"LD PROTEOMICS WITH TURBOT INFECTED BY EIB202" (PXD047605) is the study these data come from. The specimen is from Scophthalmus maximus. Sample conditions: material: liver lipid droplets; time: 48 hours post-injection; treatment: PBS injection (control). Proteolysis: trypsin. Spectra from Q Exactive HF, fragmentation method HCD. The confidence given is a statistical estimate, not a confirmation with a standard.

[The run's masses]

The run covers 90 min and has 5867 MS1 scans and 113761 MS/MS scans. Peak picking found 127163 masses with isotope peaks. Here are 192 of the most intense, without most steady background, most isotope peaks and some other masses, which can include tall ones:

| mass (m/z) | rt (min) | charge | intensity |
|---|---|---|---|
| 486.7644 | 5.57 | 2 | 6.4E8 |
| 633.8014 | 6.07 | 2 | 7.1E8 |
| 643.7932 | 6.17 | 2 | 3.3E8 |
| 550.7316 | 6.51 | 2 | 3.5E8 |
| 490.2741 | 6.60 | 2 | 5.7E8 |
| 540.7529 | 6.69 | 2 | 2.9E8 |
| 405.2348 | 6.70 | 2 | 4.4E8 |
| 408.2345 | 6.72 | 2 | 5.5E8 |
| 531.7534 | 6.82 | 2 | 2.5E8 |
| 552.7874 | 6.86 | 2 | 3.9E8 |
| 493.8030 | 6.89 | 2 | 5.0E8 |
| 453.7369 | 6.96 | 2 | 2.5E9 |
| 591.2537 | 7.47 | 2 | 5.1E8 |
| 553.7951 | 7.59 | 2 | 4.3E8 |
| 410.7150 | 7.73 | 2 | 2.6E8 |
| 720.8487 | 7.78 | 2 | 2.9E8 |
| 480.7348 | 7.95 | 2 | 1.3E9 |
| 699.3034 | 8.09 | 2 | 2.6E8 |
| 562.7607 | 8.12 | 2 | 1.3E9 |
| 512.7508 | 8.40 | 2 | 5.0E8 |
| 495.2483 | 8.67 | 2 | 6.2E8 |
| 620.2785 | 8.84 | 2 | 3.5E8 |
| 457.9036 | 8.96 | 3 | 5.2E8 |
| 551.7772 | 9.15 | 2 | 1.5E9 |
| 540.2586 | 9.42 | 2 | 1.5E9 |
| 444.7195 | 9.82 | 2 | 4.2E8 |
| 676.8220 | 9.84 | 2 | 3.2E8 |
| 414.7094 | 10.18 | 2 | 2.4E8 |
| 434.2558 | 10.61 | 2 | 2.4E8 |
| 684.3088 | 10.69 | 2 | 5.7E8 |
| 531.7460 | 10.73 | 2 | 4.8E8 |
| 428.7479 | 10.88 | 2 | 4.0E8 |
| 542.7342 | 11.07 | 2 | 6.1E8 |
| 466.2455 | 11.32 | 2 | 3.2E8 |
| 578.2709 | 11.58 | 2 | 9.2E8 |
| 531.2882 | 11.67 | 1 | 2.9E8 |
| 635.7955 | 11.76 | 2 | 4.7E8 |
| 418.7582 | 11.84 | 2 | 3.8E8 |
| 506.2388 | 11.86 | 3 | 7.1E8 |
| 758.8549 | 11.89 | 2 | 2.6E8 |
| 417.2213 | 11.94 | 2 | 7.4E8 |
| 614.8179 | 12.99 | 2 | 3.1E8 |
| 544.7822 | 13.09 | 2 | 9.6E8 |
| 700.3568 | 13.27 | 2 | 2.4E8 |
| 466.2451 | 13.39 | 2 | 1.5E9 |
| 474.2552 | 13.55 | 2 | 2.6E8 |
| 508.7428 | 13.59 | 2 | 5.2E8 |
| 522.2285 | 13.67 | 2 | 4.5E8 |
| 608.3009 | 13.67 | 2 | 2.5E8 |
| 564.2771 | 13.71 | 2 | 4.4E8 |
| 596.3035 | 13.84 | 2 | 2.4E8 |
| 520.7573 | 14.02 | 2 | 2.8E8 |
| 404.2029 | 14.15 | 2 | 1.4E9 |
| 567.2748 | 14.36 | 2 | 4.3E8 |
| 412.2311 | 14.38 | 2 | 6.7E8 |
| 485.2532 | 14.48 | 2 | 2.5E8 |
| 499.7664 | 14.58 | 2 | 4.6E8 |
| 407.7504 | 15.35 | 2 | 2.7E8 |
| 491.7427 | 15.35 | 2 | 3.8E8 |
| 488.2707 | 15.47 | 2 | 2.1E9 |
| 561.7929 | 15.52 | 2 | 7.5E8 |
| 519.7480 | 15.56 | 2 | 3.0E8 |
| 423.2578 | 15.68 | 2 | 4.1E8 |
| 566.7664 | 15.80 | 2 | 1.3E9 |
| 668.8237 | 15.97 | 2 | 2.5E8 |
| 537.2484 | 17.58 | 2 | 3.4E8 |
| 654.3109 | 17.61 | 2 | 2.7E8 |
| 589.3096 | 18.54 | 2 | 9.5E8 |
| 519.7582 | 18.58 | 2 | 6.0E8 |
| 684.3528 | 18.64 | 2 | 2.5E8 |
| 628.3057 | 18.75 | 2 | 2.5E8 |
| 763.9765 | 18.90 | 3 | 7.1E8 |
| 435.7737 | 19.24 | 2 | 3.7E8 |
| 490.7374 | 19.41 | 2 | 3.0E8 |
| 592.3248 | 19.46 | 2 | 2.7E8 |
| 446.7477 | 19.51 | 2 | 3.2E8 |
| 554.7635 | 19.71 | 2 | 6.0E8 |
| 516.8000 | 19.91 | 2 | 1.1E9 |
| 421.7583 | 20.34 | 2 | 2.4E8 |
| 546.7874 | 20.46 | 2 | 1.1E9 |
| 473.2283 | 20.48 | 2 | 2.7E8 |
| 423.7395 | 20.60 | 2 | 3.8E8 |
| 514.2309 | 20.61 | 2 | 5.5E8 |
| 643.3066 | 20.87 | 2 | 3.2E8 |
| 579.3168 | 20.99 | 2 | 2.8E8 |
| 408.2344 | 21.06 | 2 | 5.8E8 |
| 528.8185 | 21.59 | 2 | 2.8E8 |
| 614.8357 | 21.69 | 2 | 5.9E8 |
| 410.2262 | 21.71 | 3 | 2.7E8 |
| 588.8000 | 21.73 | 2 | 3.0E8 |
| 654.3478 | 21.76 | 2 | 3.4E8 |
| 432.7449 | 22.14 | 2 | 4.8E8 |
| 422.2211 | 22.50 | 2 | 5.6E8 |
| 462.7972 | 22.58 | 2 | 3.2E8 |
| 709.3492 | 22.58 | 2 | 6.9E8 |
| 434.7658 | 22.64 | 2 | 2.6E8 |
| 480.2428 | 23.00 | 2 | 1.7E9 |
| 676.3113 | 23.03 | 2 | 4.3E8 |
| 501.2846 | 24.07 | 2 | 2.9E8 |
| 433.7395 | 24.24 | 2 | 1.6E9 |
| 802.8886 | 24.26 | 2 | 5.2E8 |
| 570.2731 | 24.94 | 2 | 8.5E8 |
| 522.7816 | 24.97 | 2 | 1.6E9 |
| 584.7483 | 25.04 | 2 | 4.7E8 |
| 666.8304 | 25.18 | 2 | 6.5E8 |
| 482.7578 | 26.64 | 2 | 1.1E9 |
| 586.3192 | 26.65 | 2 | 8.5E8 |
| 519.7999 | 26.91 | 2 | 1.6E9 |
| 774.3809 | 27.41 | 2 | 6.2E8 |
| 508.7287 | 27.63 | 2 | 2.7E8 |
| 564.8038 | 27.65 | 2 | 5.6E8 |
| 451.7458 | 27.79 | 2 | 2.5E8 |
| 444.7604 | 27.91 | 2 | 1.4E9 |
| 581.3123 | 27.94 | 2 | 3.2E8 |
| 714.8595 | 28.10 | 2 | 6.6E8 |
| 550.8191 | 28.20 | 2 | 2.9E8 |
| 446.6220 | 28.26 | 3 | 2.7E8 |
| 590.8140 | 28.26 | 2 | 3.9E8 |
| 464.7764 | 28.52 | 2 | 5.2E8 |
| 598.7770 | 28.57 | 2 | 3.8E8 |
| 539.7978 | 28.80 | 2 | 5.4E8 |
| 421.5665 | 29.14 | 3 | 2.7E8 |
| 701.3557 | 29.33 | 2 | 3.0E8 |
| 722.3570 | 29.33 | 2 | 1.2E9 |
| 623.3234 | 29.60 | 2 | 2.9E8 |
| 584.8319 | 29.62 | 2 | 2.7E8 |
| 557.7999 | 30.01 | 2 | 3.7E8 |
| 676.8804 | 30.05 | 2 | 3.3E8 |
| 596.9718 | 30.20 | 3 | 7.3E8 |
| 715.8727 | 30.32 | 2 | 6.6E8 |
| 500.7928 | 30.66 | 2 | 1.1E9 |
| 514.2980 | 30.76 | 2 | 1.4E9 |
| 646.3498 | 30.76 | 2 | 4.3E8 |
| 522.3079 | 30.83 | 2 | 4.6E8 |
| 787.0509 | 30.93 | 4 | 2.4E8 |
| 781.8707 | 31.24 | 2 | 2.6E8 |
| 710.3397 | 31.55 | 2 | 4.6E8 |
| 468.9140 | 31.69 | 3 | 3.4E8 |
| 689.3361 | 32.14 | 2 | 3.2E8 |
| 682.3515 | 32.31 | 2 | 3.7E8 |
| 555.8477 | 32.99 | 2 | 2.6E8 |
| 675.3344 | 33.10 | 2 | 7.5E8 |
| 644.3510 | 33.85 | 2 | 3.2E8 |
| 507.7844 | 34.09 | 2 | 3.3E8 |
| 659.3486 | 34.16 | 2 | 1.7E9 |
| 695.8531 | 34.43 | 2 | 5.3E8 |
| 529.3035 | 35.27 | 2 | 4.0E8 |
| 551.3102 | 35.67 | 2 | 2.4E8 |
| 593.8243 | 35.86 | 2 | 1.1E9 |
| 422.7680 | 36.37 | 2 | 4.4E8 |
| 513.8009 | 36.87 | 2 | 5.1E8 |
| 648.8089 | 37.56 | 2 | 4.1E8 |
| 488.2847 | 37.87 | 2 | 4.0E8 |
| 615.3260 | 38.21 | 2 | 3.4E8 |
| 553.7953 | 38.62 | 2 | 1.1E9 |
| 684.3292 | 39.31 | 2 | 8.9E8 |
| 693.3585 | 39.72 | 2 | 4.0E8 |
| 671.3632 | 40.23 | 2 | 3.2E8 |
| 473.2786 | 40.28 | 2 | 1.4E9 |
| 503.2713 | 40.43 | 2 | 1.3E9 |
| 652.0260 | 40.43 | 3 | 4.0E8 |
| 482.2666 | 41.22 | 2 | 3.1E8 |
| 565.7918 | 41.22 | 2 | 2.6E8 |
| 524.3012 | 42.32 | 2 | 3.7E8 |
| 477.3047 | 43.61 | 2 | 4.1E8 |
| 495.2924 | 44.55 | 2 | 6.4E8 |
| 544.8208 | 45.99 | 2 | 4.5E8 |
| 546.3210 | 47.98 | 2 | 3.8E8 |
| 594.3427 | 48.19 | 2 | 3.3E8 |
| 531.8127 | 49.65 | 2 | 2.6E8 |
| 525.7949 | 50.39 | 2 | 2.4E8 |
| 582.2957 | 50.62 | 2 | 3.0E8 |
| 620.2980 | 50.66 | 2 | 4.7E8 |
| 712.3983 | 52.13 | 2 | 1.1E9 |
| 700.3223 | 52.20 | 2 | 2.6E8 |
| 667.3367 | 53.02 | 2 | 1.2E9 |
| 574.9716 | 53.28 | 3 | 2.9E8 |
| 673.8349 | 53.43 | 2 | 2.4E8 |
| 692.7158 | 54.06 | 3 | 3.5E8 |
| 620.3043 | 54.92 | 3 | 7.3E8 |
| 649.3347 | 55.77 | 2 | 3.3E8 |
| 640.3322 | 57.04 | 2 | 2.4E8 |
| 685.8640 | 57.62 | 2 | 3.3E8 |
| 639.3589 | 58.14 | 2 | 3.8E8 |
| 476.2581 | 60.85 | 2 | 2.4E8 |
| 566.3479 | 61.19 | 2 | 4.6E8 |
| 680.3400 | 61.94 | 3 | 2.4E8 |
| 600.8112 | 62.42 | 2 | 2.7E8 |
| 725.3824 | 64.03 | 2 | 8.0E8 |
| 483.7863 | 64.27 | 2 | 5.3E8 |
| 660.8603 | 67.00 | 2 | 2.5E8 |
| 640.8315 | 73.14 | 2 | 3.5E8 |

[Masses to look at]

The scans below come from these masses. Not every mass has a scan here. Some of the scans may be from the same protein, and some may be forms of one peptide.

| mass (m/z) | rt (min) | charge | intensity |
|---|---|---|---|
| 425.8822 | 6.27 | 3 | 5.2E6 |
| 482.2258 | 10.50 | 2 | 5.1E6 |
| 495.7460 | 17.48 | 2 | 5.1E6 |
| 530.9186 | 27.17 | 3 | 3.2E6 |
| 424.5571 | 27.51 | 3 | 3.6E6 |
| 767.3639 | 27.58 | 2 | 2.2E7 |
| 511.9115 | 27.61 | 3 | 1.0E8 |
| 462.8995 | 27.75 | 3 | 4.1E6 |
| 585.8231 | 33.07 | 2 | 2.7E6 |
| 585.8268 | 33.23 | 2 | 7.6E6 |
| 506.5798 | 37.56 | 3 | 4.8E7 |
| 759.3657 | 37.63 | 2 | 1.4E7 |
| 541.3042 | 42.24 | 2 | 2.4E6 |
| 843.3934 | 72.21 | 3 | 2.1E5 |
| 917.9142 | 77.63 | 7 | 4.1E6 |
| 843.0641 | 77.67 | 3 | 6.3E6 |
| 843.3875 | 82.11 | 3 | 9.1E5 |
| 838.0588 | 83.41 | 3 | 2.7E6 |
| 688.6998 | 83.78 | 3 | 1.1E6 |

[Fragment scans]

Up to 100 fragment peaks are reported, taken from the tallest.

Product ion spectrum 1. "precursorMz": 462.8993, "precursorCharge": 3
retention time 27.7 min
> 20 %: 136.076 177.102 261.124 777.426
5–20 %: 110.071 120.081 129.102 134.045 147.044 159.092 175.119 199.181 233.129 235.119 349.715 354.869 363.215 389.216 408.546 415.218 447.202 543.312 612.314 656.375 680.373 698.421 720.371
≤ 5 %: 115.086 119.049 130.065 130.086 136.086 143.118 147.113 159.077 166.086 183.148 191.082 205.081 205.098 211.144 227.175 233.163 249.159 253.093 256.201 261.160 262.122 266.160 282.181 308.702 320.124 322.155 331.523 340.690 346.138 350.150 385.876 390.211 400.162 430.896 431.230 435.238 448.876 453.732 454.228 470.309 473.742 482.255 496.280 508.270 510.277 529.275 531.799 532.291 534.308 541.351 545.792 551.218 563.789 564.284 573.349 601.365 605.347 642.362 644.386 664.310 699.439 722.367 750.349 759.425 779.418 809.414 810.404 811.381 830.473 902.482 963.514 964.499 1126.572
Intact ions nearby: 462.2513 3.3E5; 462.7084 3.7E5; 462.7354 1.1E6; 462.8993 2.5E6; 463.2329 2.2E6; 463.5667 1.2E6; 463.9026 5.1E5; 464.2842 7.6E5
Peptide candidates:
- YPYWPHKPIAD - confident
Source protein: ATP synthase subunit d, mitochondrial (atp5pd, A0A8D2ZG22)
Peak annotations: y1 134.045 | y2 205.081 | y4 415.218 | y5 543.312 | y6 680.373 | y6^2 340.690 | y7 777.426 | y7^2 389.216 | y8 963.514 | y8^2 482.255 | y9 1126.572 | y9^2 563.789 | y10^2 612.314 | y10^3 408.546 | b2 261.124 | y7-H2O 759.425 | y8-NH3^2 473.742 | a2 233.129 | int PI-CO 183.148 | int PI 211.144 | int PH 235.119 | int HK 266.160 | int PIA 282.181 | int YW-CO 322.155 | int YW 350.150 | int PHK 363.215 | int PYW 447.202 | int PHKPI 573.349 | int PHKPIA 644.386 | int PYWPHK 809.414 | Imm-H 110.071 | Imm-Y 136.076 | Imm-W 159.092

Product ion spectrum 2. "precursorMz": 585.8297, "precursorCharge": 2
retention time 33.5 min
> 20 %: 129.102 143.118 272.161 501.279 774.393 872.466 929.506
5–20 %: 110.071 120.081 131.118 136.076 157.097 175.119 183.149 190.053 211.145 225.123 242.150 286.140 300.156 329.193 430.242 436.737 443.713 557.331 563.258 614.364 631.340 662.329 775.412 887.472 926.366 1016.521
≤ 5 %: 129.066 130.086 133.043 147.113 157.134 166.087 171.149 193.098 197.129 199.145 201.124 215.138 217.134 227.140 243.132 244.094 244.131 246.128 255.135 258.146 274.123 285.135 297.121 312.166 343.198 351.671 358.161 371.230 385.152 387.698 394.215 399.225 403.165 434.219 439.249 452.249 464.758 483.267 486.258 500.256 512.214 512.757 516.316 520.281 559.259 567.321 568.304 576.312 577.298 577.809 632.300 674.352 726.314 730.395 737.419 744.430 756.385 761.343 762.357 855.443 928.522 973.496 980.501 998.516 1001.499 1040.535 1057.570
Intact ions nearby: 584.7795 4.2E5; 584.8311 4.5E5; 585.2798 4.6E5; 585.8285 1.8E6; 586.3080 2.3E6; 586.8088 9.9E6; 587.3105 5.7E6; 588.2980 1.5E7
Peptide candidates:
- LQGQLDELVR - confident
Source protein: Protein tweety homolog (F2P81_010032, A0A6A4SYH5)
Peak annotations: y1 175.119 | y4 516.316 | y5 631.340 | y6 744.430 | y8 929.506 | y9 1057.570 | b2 242.150 | y7-NH3 855.443 | y9-NH3 1040.535 | y9-H2O^2 520.281 | b2-NH3 225.123 | int LDE 358.161
Probably co-isolated: GVEIC[+57.0215]IATPGR, 2+, precursor 586.80. Ions: b2 157.097 | b3 286.140 | y3 329.193 | b4 399.225 | y4 430.242 | y5 501.279 | b5 559.259 | y6 614.364 | y7 774.393 | y8 887.472 | y9 1016.521

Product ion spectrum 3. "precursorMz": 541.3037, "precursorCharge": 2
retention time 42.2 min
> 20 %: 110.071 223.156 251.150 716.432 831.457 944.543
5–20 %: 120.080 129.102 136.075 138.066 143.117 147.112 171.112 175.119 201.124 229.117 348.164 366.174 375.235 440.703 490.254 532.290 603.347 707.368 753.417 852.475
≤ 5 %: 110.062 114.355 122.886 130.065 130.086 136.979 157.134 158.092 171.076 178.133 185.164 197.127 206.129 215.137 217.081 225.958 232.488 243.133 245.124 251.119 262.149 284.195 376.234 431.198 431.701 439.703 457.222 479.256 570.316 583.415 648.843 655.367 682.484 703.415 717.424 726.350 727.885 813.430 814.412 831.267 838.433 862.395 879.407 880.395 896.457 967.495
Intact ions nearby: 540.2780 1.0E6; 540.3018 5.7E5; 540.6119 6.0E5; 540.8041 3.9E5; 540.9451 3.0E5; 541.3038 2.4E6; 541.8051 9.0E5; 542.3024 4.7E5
Peptide candidates:
- HLDLLDLSR - confident
Source protein: Leucine-rich repeat-containing protein 57 (lrrc57, A0A8D2ZL14)
Peak annotations: y1 175.119 | y2 262.149 | y3 375.235 | y4 490.254 | y5 603.347 | y6 716.432 | y7 831.457 | y8 944.543 | b2 251.150 | b3 366.174 | b4 479.256 | b6 707.368 | y1-NH3 158.092 | y2-NH3 245.124 | b3-H2O 348.164 | a2 223.156 | int LS 201.124 | int LD 229.117 | Imm-H 110.071

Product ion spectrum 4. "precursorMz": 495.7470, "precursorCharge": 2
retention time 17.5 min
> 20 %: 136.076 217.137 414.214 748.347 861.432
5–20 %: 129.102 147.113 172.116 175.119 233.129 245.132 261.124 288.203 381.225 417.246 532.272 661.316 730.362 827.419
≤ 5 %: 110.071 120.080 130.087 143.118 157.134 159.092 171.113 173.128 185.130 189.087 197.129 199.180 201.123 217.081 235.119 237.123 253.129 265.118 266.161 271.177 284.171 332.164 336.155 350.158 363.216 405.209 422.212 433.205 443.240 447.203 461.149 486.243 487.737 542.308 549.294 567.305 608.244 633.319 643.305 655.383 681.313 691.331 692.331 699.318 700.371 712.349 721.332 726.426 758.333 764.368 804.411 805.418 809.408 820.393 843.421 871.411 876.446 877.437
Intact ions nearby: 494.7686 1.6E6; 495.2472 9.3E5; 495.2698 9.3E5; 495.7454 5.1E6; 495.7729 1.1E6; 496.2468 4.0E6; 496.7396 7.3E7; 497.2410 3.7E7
Against scan 1, the neutral mass is about 396.20 Da lighter. The peaks in common include that scan's b2. Shifted by that mass: that scan's y5 to 147.113 (y1 here), y6 to 284.171 (y2 here), y7 to 381.225 (y3 here), y8 to 567.305 (y4 here), y9 to 730.362 (y5 here).
Peptide candidates:
- YPYWPHK - confident
Source protein: ATP synthase subunit d, mitochondrial (atp5pd, A0A8D2ZG22)
Peak annotations: y1 147.113 | y2 284.171 | y3 381.225 | y4 567.305 | y5 730.362 | y6 827.419 | y6^2 414.214 | b2 261.124 | y1-H2O 129.102 | y1-NH3 130.087 | y2-H2O 266.161 | y3-H2O 363.216 | y4-H2O 549.294 | a2 233.129 | int PYW 447.203 | int PYWPH 681.313 | Imm-H 110.071 | Imm-Y 136.076 | Imm-W 159.092

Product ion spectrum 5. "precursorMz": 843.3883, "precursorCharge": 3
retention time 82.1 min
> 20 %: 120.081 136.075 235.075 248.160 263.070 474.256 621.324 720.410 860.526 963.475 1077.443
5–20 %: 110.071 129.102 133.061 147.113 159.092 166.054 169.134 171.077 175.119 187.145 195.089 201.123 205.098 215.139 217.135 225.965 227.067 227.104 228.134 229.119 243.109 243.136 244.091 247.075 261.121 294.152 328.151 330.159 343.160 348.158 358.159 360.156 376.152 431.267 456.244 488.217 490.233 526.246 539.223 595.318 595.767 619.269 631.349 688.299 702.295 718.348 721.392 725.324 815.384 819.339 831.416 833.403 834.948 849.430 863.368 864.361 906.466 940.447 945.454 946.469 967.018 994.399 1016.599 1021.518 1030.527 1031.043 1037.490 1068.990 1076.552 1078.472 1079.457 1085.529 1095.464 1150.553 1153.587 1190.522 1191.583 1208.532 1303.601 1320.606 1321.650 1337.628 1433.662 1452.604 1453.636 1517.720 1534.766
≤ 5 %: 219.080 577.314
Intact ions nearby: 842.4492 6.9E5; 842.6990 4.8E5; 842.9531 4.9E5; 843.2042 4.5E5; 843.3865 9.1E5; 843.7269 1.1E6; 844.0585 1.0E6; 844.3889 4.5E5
Peptide candidates:
- N[+0.9840]M[+15.9949]IPFDQMTIEDLNEVFPETK - confident
Source protein: ATP synthase subunit d, mitochondrial (atp5pd, A0A8D2ZG22)
Peak annotations: y1 147.113 | y2 248.160 | y4 474.256 | y5 621.324 | y7 849.430 | y8 963.475 | y9 1076.552 | y10 1191.583 | y13 1534.766 | y14^2 833.403 | b2 263.070 | b3 376.152 | b7 863.368 | b8 994.399 | b9 1095.464 | b10 1208.532 | b12 1452.604 | y1-H2O 129.102 | y4-H2O 456.244 | y4-NH3^2 229.119 | y7-H2O 831.416 | y8-H2O 945.454 | y11-NH3 1303.601 | y13-NH3 1517.720 | b9-H2O 1077.443 | b10-H2O 1190.522 | a2 235.075 | a3 348.158 | int TI-CO 187.145 | int TI 215.139 | int PE 227.104 | int LN 228.134 | int IE 243.136 | int DQ 244.091 | int PET 328.151 | int DLN 343.160 | int IED 358.159 | int PFD 360.156 | int PFDQ 488.217 | int NEVF 490.233 | Imm-F 120.081

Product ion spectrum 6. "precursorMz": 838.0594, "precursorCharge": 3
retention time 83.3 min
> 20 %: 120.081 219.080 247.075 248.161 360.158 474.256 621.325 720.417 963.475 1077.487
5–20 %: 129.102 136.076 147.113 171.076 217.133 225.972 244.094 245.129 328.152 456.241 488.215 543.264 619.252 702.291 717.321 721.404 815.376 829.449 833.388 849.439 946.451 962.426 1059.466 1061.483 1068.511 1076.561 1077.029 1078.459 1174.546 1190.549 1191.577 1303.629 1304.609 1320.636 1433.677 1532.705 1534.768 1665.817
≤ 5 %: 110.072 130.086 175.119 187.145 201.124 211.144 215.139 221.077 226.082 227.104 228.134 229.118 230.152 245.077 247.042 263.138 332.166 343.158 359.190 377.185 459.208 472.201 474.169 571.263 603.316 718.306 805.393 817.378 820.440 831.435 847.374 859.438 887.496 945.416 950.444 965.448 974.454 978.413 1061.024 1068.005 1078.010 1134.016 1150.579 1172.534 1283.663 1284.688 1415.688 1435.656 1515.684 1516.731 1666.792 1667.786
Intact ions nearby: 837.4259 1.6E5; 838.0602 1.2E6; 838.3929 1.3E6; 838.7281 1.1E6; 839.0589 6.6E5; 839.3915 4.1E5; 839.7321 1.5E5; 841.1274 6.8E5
Compared with scan 5, the neutral mass is about 15.99 Da lighter. Recurring here: that scan's y2, y4, y5, y7, y8, y9, y10 and y13. Shifted by that mass: that scan's b3 to 360.158, b7 to 847.374, b8 to 978.413.
Peptide candidates:
- N[+0.9840]MIPFDQMTIEDLNEVFPETK - confident
Source protein: ATP synthase subunit d, mitochondrial (atp5pd, A0A8D2ZG22)
Peak annotations: y1 147.113 | y2 248.161 | y4 474.256 | y5 621.325 | y7 849.439 | y8 963.475 | y9 1076.561 | y10 1191.577 | y11 1320.636 | y13 1534.768 | y14 1665.817 | y18^2 1077.029 | b2 247.075 | b3 360.158 | b7 847.374 | b8 978.413 | y1-H2O 129.102 | y1-NH3 130.086 | y2-H2O 230.152 | y3-H2O 359.190 | y4-H2O 456.241 | y4-NH3^2 229.118 | y5-H2O 603.316 | y7-H2O 831.435 | y8-NH3 946.451 | y11-NH3 1303.629 | y12-H2O 1415.688 | y13-H2O 1516.731 | y18-H2O^2 1068.005 | y18-NH3^2 1068.511 | y20-NH3^2 1190.549 | b6-NH3 702.291 | b10-H2O 1174.546 | a2 219.080 | a3 332.166 | int TI-CO 187.145 | int IP 211.144 | int TI 215.139 | int PF-CO 217.133 | int PE 227.104 | int LN 228.134 | int DQ 244.094 | int ED 245.077 | int PF 245.129 | int PET 328.152 | int TIED 459.208 | int PFDQ 488.215 | int PFDQM 619.252 | Imm-F 120.081

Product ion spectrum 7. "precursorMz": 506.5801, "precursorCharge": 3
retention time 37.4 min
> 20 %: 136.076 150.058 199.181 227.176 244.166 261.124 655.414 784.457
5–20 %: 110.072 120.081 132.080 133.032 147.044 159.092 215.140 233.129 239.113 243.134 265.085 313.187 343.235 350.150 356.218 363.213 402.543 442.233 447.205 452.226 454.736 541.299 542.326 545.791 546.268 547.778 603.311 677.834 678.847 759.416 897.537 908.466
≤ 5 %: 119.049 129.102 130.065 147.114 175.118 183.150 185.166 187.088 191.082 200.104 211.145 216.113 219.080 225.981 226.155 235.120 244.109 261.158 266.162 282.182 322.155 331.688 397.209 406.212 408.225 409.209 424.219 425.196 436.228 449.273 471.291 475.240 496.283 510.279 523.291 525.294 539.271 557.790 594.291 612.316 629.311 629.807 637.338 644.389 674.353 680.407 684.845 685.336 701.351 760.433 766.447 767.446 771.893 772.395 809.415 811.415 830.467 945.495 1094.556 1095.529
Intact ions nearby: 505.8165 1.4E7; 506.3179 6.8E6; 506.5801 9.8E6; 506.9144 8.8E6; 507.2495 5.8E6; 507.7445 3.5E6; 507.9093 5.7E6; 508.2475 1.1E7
Against scan 1, the neutral mass is about 131.04 Da heavier. The peaks in common include that scan's b2. Shifted by that mass, divided by the ion's charge: scan 1's y1 to 265.085 (y2 here), y4 to 546.268 (y5 here), y5 to 674.353 (y6 here), y6 to 811.415 (y7 here), y6^2 to 406.212 (y7^2 here).
Peptide candidates:
- YPYWPHKPIADM - confident
Source protein: ATP synthase subunit d, mitochondrial (atp5pd, A0A8D2ZG22)
Peak annotations: y1 150.058 | y2 265.085 | y5 546.268 | y6 674.353 | y7 811.415 | y7^2 406.212 | y8 908.466 | y8^2 454.736 | y9 1094.556 | y9^2 547.778 | y10^2 629.311 | y11^2 677.834 | y11^3 452.226 | b2 261.124 | b11^2 684.845 | y7-H2O^2 397.209 | y9-NH3^2 539.271 | a2 233.129 | int PIA 282.182 | int PHK 363.213 | int PYW 447.205 | int PHKPIA 644.389 | int PYWPHK 809.415 | Imm-H 110.072 | Imm-Y 136.076 | Imm-W 159.092 | y10^2 13C 629.807
Probably co-isolated: LLEIAQVPK, 2+, precursor 505.82. Ions: y1 147.114 | b2 227.176 | y2 244.166 | y3 343.235 | b3 356.218 | y4 471.291 | y6 655.414 | y7 784.457 | y8 897.537

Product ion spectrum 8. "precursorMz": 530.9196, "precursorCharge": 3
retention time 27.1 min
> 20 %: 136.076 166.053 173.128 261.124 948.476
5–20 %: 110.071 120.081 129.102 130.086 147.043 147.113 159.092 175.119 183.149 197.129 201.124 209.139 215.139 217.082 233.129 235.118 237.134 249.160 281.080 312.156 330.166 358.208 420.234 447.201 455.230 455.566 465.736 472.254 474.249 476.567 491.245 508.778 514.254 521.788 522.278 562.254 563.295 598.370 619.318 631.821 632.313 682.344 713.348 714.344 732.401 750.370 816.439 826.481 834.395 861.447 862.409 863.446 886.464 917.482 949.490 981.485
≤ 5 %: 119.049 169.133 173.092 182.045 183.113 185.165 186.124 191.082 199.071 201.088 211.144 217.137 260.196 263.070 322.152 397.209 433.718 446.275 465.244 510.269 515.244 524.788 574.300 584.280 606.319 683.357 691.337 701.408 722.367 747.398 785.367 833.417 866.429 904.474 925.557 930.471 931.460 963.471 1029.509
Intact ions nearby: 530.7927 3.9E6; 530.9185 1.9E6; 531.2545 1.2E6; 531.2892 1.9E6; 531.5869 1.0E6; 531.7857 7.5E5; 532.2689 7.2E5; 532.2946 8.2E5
Compared with scan 7, the neutral mass is about 73.02 Da heavier. Recurring here: scan 7's b2. Shifted by that mass, divided by the ion's charge: that scan's y8 to 981.485, y8^2 to 491.245, y9^2 to 584.280, y11^2 to 714.344, y11^3 to 476.567.
Peptide candidates:
- YPYWPH[+57.0215]KPIADM[+15.9949] - possible
- YPYWPHK[+57.0215]PIADM[+15.9949] - unlikely
Source protein: ATP synthase subunit d, mitochondrial (atp5pd, A0A8D2ZG22), if the peptide is right
Peak annotations (top candidate): y1 166.053 | y2 281.080 | y5 562.254 | y8 981.485 | y8^2 491.245 | y9^2 584.280 | y11^2 714.344 | y11^3 476.567 | b2 261.124 | b7^2 515.244 | b11^2 713.348 | y2-CH4SO 217.082 | y2-H2O 263.070 | y7-H2O 866.429 | y7-H2O^2 433.718 | y8-CH4SO 917.482 | y8-H2O 963.471 | y11-CH4SO^2 682.344 | a2 233.129 | int PIAD 397.209 | int PH[+57.0215]K 420.234 | int PYW 447.201 | int WPH[+57.0215]K 606.319 | int PH[+57.0215]KPIA 701.408 | Imm-H 110.071 | Imm-Y 136.076 | Imm-W 159.092

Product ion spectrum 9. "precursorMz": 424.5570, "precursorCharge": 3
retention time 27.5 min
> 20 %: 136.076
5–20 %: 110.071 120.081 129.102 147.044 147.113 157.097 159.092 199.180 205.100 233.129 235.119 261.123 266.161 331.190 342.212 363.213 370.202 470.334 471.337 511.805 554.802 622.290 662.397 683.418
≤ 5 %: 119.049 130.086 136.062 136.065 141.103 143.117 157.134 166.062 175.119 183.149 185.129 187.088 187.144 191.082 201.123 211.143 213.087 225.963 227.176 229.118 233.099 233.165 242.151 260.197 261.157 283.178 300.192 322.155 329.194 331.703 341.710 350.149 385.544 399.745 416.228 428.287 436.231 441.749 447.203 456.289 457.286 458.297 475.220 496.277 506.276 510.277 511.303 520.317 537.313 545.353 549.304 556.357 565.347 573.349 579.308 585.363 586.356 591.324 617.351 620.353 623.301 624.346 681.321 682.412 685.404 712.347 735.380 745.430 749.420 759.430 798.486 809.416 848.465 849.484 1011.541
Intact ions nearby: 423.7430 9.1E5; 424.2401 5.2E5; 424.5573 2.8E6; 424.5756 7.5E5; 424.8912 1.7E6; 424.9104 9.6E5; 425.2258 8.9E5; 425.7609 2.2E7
Relative to scan 1, this peptide measures about 115.03 Da lighter. Recurring here: scan 1's b2. Shifted by that mass, divided by the ion's charge: that scan's y4 to 300.192 (y3 here), y5 to 428.287 (y4 here), y6 to 565.347 (y5 here), y6^2 to 283.178 (y5^2 here), y7 to 662.397 (y6 here).
Peptide candidates:
- YPYWPHKPIA - confident
Source protein: ATP synthase subunit d, mitochondrial (atp5pd, A0A8D2ZG22)
Peak annotations: y3 300.192 | y4 428.287 | y5 565.347 | y5^2 283.178 | y6 662.397 | y6^2 331.703 | y8 1011.541 | y8^2 506.276 | y9^2 554.802 | y9^3 370.202 | b2 261.123 | y2-H2O 185.129 | y7-NH3^2 416.228 | a2 233.129 | int PHK 363.213 | int PYW 447.203 | int PHKPI 573.349 | Imm-H 110.071 | Imm-Y 136.076 | Imm-W 159.092

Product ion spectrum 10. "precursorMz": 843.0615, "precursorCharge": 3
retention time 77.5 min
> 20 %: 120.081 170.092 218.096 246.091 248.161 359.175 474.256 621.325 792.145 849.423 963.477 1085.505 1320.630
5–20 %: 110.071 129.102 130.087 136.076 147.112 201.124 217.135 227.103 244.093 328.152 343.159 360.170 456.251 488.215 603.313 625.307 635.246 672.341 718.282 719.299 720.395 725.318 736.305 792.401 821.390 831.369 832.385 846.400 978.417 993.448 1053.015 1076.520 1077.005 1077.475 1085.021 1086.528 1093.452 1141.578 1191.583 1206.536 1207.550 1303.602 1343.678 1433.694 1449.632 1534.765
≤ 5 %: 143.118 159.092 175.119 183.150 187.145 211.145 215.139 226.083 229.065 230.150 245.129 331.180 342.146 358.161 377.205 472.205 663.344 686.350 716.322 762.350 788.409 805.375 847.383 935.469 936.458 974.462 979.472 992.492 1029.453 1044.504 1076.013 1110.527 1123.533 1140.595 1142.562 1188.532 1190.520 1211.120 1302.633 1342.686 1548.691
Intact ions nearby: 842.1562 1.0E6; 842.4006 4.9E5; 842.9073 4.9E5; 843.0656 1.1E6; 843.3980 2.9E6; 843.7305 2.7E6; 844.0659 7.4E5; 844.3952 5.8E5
Relative to scan 5, the neutral mass is about 0.98 Da lighter. Shared peaks include that scan's y1, y2, y4, y5, y7, y8, y10 and y13. Moved by the same mass: scan 5's b10 to 1207.550.
Peptide candidates:
- NMIPFDQM[+15.9949]TIEDLNEVFPETK - confident
Source protein: ATP synthase subunit d, mitochondrial (atp5pd, A0A8D2ZG22)
Peak annotations: y1 147.112 | y2 248.161 | y3 377.205 | y4 474.256 | y5 621.325 | y6 720.395 | y7 849.423 | y8 963.477 | y10 1191.583 | y11 1320.630 | y13 1534.765 | y18^2 1085.021 | b2 246.091 | b3 359.175 | b10 1207.550 | y1-H2O 129.102 | y1-NH3 130.087 | y2-H2O 230.150 | y4-H2O 456.251 | y5-H2O 603.313 | y11-H2O 1302.633 | y11-NH3 1303.602 | y18-CH4SO^2 1053.015 | y18-H2O^2 1076.013 | b2-NH3 229.065 | b3-NH3 342.146 | b10-NH3 1190.520 | a2 218.096 | a3 331.180 | int IP-CO 183.150 | int TI-CO 187.145 | int IP 211.145 | int TI 215.139 | int PF-CO 217.135 | int PE 227.103 | int DQ 244.093 | int PF 245.129 | int PET 328.152 | int DLN 343.159 | int IED 358.161 | int EDLN 472.205 | int PFDQ 488.215 | int PFDQM[+15.9949] 635.246 | Imm-F 120.081

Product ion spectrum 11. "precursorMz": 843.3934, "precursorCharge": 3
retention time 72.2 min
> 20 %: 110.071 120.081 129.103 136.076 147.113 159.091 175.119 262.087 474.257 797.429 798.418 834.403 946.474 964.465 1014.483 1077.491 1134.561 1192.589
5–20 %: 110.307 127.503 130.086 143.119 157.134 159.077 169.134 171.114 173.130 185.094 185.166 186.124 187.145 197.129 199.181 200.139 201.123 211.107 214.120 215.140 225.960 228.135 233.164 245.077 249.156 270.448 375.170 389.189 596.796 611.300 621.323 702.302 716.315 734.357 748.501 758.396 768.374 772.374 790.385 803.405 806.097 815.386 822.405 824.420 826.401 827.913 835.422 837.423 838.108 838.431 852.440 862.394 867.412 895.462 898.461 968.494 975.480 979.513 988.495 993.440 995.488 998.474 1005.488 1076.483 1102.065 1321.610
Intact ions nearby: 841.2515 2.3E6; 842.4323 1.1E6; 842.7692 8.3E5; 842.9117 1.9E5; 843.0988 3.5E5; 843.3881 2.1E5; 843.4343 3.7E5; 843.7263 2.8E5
The same precursor as scan 5, but 10 min earlier. A modification may sit on another residue here, which would move the fragments between the two sites. Shared peaks include that scan's y1, y4 and y5.
Peptide candidates:
- NM[+15.9949]IPFDQMTIEDLN[+0.9840]EVFPETK - probable
Source protein: ATP synthase subunit d, mitochondrial (atp5pd, A0A8D2ZG22)
Peak annotations: y1 147.113 | y4 474.257 | y5 621.323 | y8 964.465 | y10 1192.589 | y10^2 596.796 | y11 1321.610 | y13^2 768.374 | y18^2 1077.491 | b2 262.087 | b3 375.170 | y1-H2O 129.103 | y1-NH3 130.086 | b6-H2O 716.315 | Imm-F 120.081

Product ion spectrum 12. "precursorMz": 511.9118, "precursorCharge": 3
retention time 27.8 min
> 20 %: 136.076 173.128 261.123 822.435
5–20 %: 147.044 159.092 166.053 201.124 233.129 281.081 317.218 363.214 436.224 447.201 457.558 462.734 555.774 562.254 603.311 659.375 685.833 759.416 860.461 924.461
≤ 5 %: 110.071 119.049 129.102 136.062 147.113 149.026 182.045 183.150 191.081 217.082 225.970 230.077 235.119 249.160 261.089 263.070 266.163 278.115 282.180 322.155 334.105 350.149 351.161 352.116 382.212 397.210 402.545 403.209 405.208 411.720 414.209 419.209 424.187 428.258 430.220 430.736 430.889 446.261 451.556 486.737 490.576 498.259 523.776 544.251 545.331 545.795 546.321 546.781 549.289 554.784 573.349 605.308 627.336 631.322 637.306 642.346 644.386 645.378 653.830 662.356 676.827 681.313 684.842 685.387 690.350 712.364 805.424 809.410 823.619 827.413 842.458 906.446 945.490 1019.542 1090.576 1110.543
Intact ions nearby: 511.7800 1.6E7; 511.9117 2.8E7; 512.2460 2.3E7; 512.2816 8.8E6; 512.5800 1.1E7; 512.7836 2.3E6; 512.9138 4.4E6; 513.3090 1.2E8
Compared with scan 7, the neutral mass is about 16.00 Da heavier. Recurring here: that scan's b2 and b11^2. Shifted by that mass: scan 7's y1 to 166.053, y2 to 281.081, y5 to 562.254, y6 to 690.350, y7 to 827.413.
Peptide candidates:
- YPYWPHKPIADM[+15.9949] - confident
Source protein: ATP synthase subunit d, mitochondrial (atp5pd, A0A8D2ZG22)
Peak annotations: y1 166.053 | y2 281.081 | y3 352.116 | y5 562.254 | y6 690.350 | y7 827.413 | y7^2 414.209 | y8 924.461 | y8^2 462.734 | y9 1110.543 | y9^2 555.774 | y10^2 637.306 | y11^2 685.833 | y11^3 457.558 | b2 261.123 | b3 424.187 | b7^2 486.737 | b11^2 684.842 | y2-CH4SO 217.082 | y2-H2O 263.070 | y3-H2O 334.105 | y5-CH4SO 498.259 | y8-CH4SO 860.461 | y8-H2O 906.446 | y8-CH4SO^2 430.736 | y9-CH4SO^2 523.776 | y10-CH4SO^2 605.308 | y11-CH4SO^2 653.830 | y11-H2O^2 676.827 | a2 233.129 | p-CH4SO^3 490.576 | int PH 235.119 | int HK 266.163 | int PIA 282.180 | int YW-CO 322.155 | int YW 350.149 | int PHK 363.214 | int PIAD 397.210 | int PYW 447.201 | int PHKPI 573.349 | int PHKPIA 644.386 | int PYWPH 681.313 | int PYWPHK 809.410 | Imm-H 110.071 | Imm-Y 136.076 | Imm-W 159.092
Probably co-isolated: SLYNVEGLK, 2+, precursor 511.78. Ions: y1 147.113 | b2 201.124 | y3 317.218 | y4 446.261 | y5 545.331 | y6 659.375 | y7 822.435

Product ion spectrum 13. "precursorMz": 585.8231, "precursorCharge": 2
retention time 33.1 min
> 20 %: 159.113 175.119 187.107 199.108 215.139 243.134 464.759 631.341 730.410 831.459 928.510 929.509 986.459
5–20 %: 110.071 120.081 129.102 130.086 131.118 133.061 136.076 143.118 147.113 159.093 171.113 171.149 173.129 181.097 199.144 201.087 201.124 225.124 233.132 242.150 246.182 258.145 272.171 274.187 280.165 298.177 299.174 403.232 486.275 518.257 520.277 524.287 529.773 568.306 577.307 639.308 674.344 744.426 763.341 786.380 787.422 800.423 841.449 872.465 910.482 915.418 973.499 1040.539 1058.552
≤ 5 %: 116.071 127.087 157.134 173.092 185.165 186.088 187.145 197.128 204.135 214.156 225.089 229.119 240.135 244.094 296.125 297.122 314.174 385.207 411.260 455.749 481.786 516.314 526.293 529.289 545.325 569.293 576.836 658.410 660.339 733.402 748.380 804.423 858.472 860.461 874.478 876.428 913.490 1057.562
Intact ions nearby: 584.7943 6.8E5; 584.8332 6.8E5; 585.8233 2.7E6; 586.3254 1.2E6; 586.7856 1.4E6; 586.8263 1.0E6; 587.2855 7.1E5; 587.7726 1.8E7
The same precursor as scan 2 and at about the same time. Recurring here: that scan's b2, y1, y4, y5, y6, y8 and y9.
Peptide candidates:
- LQGQLDELVR - probable
Source protein: Protein tweety homolog (F2P81_010032, A0A6A4SYH5)
Peak annotations: y1 175.119 | y2 274.187 | y4 516.314 | y5 631.341 | y6 744.426 | y8 929.509 | y9 1057.562 | y9^2 529.289 | b2 242.150 | b3 299.174 | y9-NH3 1040.539 | y9-H2O^2 520.277 | b2-NH3 225.124 | a2 214.156

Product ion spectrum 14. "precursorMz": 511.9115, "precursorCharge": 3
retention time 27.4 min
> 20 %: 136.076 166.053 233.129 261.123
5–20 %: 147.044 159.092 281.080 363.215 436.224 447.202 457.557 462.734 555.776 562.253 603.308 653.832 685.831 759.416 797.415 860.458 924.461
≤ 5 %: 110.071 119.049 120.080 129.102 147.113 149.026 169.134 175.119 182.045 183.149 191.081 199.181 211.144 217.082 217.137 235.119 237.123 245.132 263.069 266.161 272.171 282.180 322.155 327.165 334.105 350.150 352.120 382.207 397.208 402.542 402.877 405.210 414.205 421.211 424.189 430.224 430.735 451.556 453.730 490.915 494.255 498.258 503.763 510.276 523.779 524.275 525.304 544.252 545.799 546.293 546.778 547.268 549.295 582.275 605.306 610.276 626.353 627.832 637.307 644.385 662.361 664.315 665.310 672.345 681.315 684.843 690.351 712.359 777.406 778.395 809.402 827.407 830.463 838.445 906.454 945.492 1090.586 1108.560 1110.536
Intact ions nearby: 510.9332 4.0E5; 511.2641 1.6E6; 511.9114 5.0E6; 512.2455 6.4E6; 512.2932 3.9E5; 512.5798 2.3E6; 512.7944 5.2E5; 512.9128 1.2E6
The same precursor as scan 12 and at about the same time. Recurring here: scan 12's y7^2, y8, y8^2, y9, y9^2, y10^2, y11^2 and y11^3.
Peptide candidates:
- YPYWPHKPIADM[+15.9949] - confident
Source protein: ATP synthase subunit d, mitochondrial (atp5pd, A0A8D2ZG22)
Peak annotations: y1 166.053 | y2 281.080 | y3 352.120 | y5 562.253 | y6 690.351 | y7 827.407 | y7^2 414.205 | y8 924.461 | y8^2 462.734 | y9 1110.536 | y9^2 555.776 | y10^2 637.307 | y11^2 685.831 | y11^3 457.557 | b2 261.123 | b3 424.189 | b4 610.276 | b11^2 684.843 | y2-CH4SO 217.082 | y2-H2O 263.069 | y3-H2O 334.105 | y5-CH4SO 498.258 | y5-H2O 544.252 | y6-CH4SO 626.353 | y6-H2O 672.345 | y7-H2O 809.402 | y7-CH4SO^2 382.207 | y7-H2O^2 405.210 | y8-CH4SO 860.458 | y8-H2O 906.454 | y8-CH4SO^2 430.735 | y8-H2O^2 453.730 | y9-H2O^2 546.778 | y9-NH3^2 547.268 | y10-CH4SO^2 605.306 | y11-CH4SO^2 653.832 | a2 233.129 | a4 582.275 | int PI-CO 183.149 | int PI 211.144 | int PH 235.119 | int HK 266.161 | int PIA 282.180 | int YW-CO 322.155 | int YW 350.150 | int PHK 363.215 | int PIAD 397.208 | int PYW 447.202 | int WPHK 549.295 | int PHKPIA 644.385 | int PYWPH 681.315 | Imm-H 110.071 | Imm-Y 136.076 | Imm-W 159.092

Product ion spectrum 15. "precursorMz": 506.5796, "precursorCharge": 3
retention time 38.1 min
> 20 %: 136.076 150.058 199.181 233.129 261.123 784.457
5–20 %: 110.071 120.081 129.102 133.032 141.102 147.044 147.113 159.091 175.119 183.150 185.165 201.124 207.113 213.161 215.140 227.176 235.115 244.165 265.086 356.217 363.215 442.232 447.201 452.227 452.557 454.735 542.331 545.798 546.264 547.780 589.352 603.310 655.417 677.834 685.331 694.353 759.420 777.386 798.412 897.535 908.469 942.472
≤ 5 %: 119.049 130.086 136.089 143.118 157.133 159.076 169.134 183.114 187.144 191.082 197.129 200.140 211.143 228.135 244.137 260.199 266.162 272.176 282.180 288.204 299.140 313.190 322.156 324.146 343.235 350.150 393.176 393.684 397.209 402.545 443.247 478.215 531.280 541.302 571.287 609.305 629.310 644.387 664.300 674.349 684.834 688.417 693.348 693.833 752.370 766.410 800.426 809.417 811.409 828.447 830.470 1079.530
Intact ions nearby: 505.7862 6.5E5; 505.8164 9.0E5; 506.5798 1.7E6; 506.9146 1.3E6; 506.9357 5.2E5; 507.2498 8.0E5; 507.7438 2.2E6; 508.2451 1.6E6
The same precursor as scan 7. Shared peaks include scan 7's y6, y7, y8, y8^2, y9^2, y10^2, y11^2 and y11^3.
Peptide candidates:
- YPYWPHKPIADM - confident
Source protein: ATP synthase subunit d, mitochondrial (atp5pd, A0A8D2ZG22)
Peak annotations: y1 150.058 | y2 265.086 | y5 546.264 | y6 674.349 | y7 811.409 | y8 908.469 | y8^2 454.735 | y9^2 547.780 | y10^2 629.310 | y11^2 677.834 | y11^3 452.227 | b2 261.123 | b11^2 684.834 | y7-H2O^2 397.209 | a2 233.129 | int PIA 282.180 | int PHK 363.215 | int PYW 447.201 | int PHKPIA 644.387 | Imm-H 110.071 | Imm-Y 136.076 | Imm-W 159.091 | y11^3 13C 452.557
Probably co-isolated: LLEIAQVPK, 2+, precursor 505.82. Ions: y1 147.113 | b2 227.176 | y2 244.165 | y3 343.235 | b3 356.217 | y5 542.331 | y6 655.417 | y7 784.457 | y8 897.535

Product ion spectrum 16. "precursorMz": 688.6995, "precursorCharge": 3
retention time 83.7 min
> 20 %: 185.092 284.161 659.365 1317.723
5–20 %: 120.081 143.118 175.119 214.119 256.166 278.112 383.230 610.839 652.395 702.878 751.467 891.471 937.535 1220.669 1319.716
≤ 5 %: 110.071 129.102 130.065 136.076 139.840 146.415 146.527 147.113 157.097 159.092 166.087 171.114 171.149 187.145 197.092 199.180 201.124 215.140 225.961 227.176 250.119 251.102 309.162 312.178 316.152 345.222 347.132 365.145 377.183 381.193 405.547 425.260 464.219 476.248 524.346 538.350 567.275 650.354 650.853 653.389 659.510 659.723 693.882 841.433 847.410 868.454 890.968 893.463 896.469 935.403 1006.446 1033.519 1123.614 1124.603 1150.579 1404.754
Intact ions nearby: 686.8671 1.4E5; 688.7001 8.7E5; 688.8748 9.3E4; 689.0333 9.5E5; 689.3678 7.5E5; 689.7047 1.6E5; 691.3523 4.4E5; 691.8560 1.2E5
Peptide candidates:
- [+42.0106]-AAVVNYSPPWWVNLLHR - confident
Source protein: Protein tweety homolog (F2P81_010032, A0A6A4SYH5)
Peak annotations: y1 175.119 | y2 312.178 | y3 425.260 | y4 538.350 | y5 652.395 | y7 937.535 | y8 1123.614 | y9 1220.669 | y9^2 610.839 | y10 1317.723 | y10^2 659.365 | y11 1404.754 | y11^2 702.878 | y13^2 841.433 | y14^2 890.968 | b2 185.092 | b3 284.161 | b4 383.230 | y10-NH3^2 650.853 | y11-H2O^2 693.882 | a2 157.097 | a3 256.166 | int AV-CO 143.118 | int AV 171.114 | int LL-CO 199.180 | int VN 214.119 | int LL 227.176 | int NY-CO 250.119 | int YS 251.102 | int NY 278.112 | int NYS-H2O 347.132 | int NYS 365.145 | int VNY 377.183 | int PPW 381.193 | int VVNY 476.248 | int PPWW 567.275 | Imm-H 110.071 | Imm-Y 136.076 | Imm-W 159.092 | y14^2 13C 891.471

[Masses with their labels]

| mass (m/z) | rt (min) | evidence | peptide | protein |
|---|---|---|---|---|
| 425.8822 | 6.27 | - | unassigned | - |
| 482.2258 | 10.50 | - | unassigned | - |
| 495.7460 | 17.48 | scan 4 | YPYWPHK | atp5pd |
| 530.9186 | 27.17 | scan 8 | YPYWPH[+57.0215]KPIADM[+15.9949] (uncertain) | atp5pd, if the peptide is right |
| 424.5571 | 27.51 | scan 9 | YPYWPHKPIA | atp5pd |
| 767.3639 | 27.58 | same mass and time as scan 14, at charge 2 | YPYWPHKPIADM[+15.9949] | atp5pd |
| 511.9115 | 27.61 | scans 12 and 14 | YPYWPHKPIADM[+15.9949] | atp5pd |
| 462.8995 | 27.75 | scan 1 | YPYWPHKPIAD | atp5pd |
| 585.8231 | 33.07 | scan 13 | LQGQLDELVR | Protein tweety homolog (A0A6A4SYH5) |
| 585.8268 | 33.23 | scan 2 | LQGQLDELVR | Protein tweety homolog (A0A6A4SYH5) |
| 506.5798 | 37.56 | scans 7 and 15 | YPYWPHKPIADM | atp5pd |
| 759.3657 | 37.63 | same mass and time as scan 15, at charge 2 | YPYWPHKPIADM | atp5pd |
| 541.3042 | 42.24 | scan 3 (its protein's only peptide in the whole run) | HLDLLDLSR | lrrc57 (rests on one peptide) |
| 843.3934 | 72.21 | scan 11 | NM[+15.9949]IPFDQMTIEDLN[+0.9840]EVFPETK | atp5pd |
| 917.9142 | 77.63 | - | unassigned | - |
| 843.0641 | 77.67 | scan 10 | NMIPFDQM[+15.9949]TIEDLNEVFPETK | atp5pd |
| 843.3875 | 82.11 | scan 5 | N[+0.9840]M[+15.9949]IPFDQMTIEDLNEVFPETK | atp5pd |
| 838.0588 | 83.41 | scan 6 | N[+0.9840]MIPFDQMTIEDLNEVFPETK | atp5pd |
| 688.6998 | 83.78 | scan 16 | [+42.0106]-AAVVNYSPPWWVNLLHR | Protein tweety homolog (A0A6A4SYH5) |

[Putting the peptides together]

- Scans 1, 4, 5, 6, 7, 9, 10, 11, 12, 14 and 15: 5 peptides of ATP synthase subunit d, mitochondrial (atp5pd, A0A8D2ZG22). These scans cover residues 151-171 and 177-188 of its 188 residues. Scan 8 may belong here too.
- Scans 2, 13 and 16: 2 peptides of Protein tweety homolog (F2P81_010032, A0A6A4SYH5). These scans cover residues 2-18 and 181-190 of its 554 residues.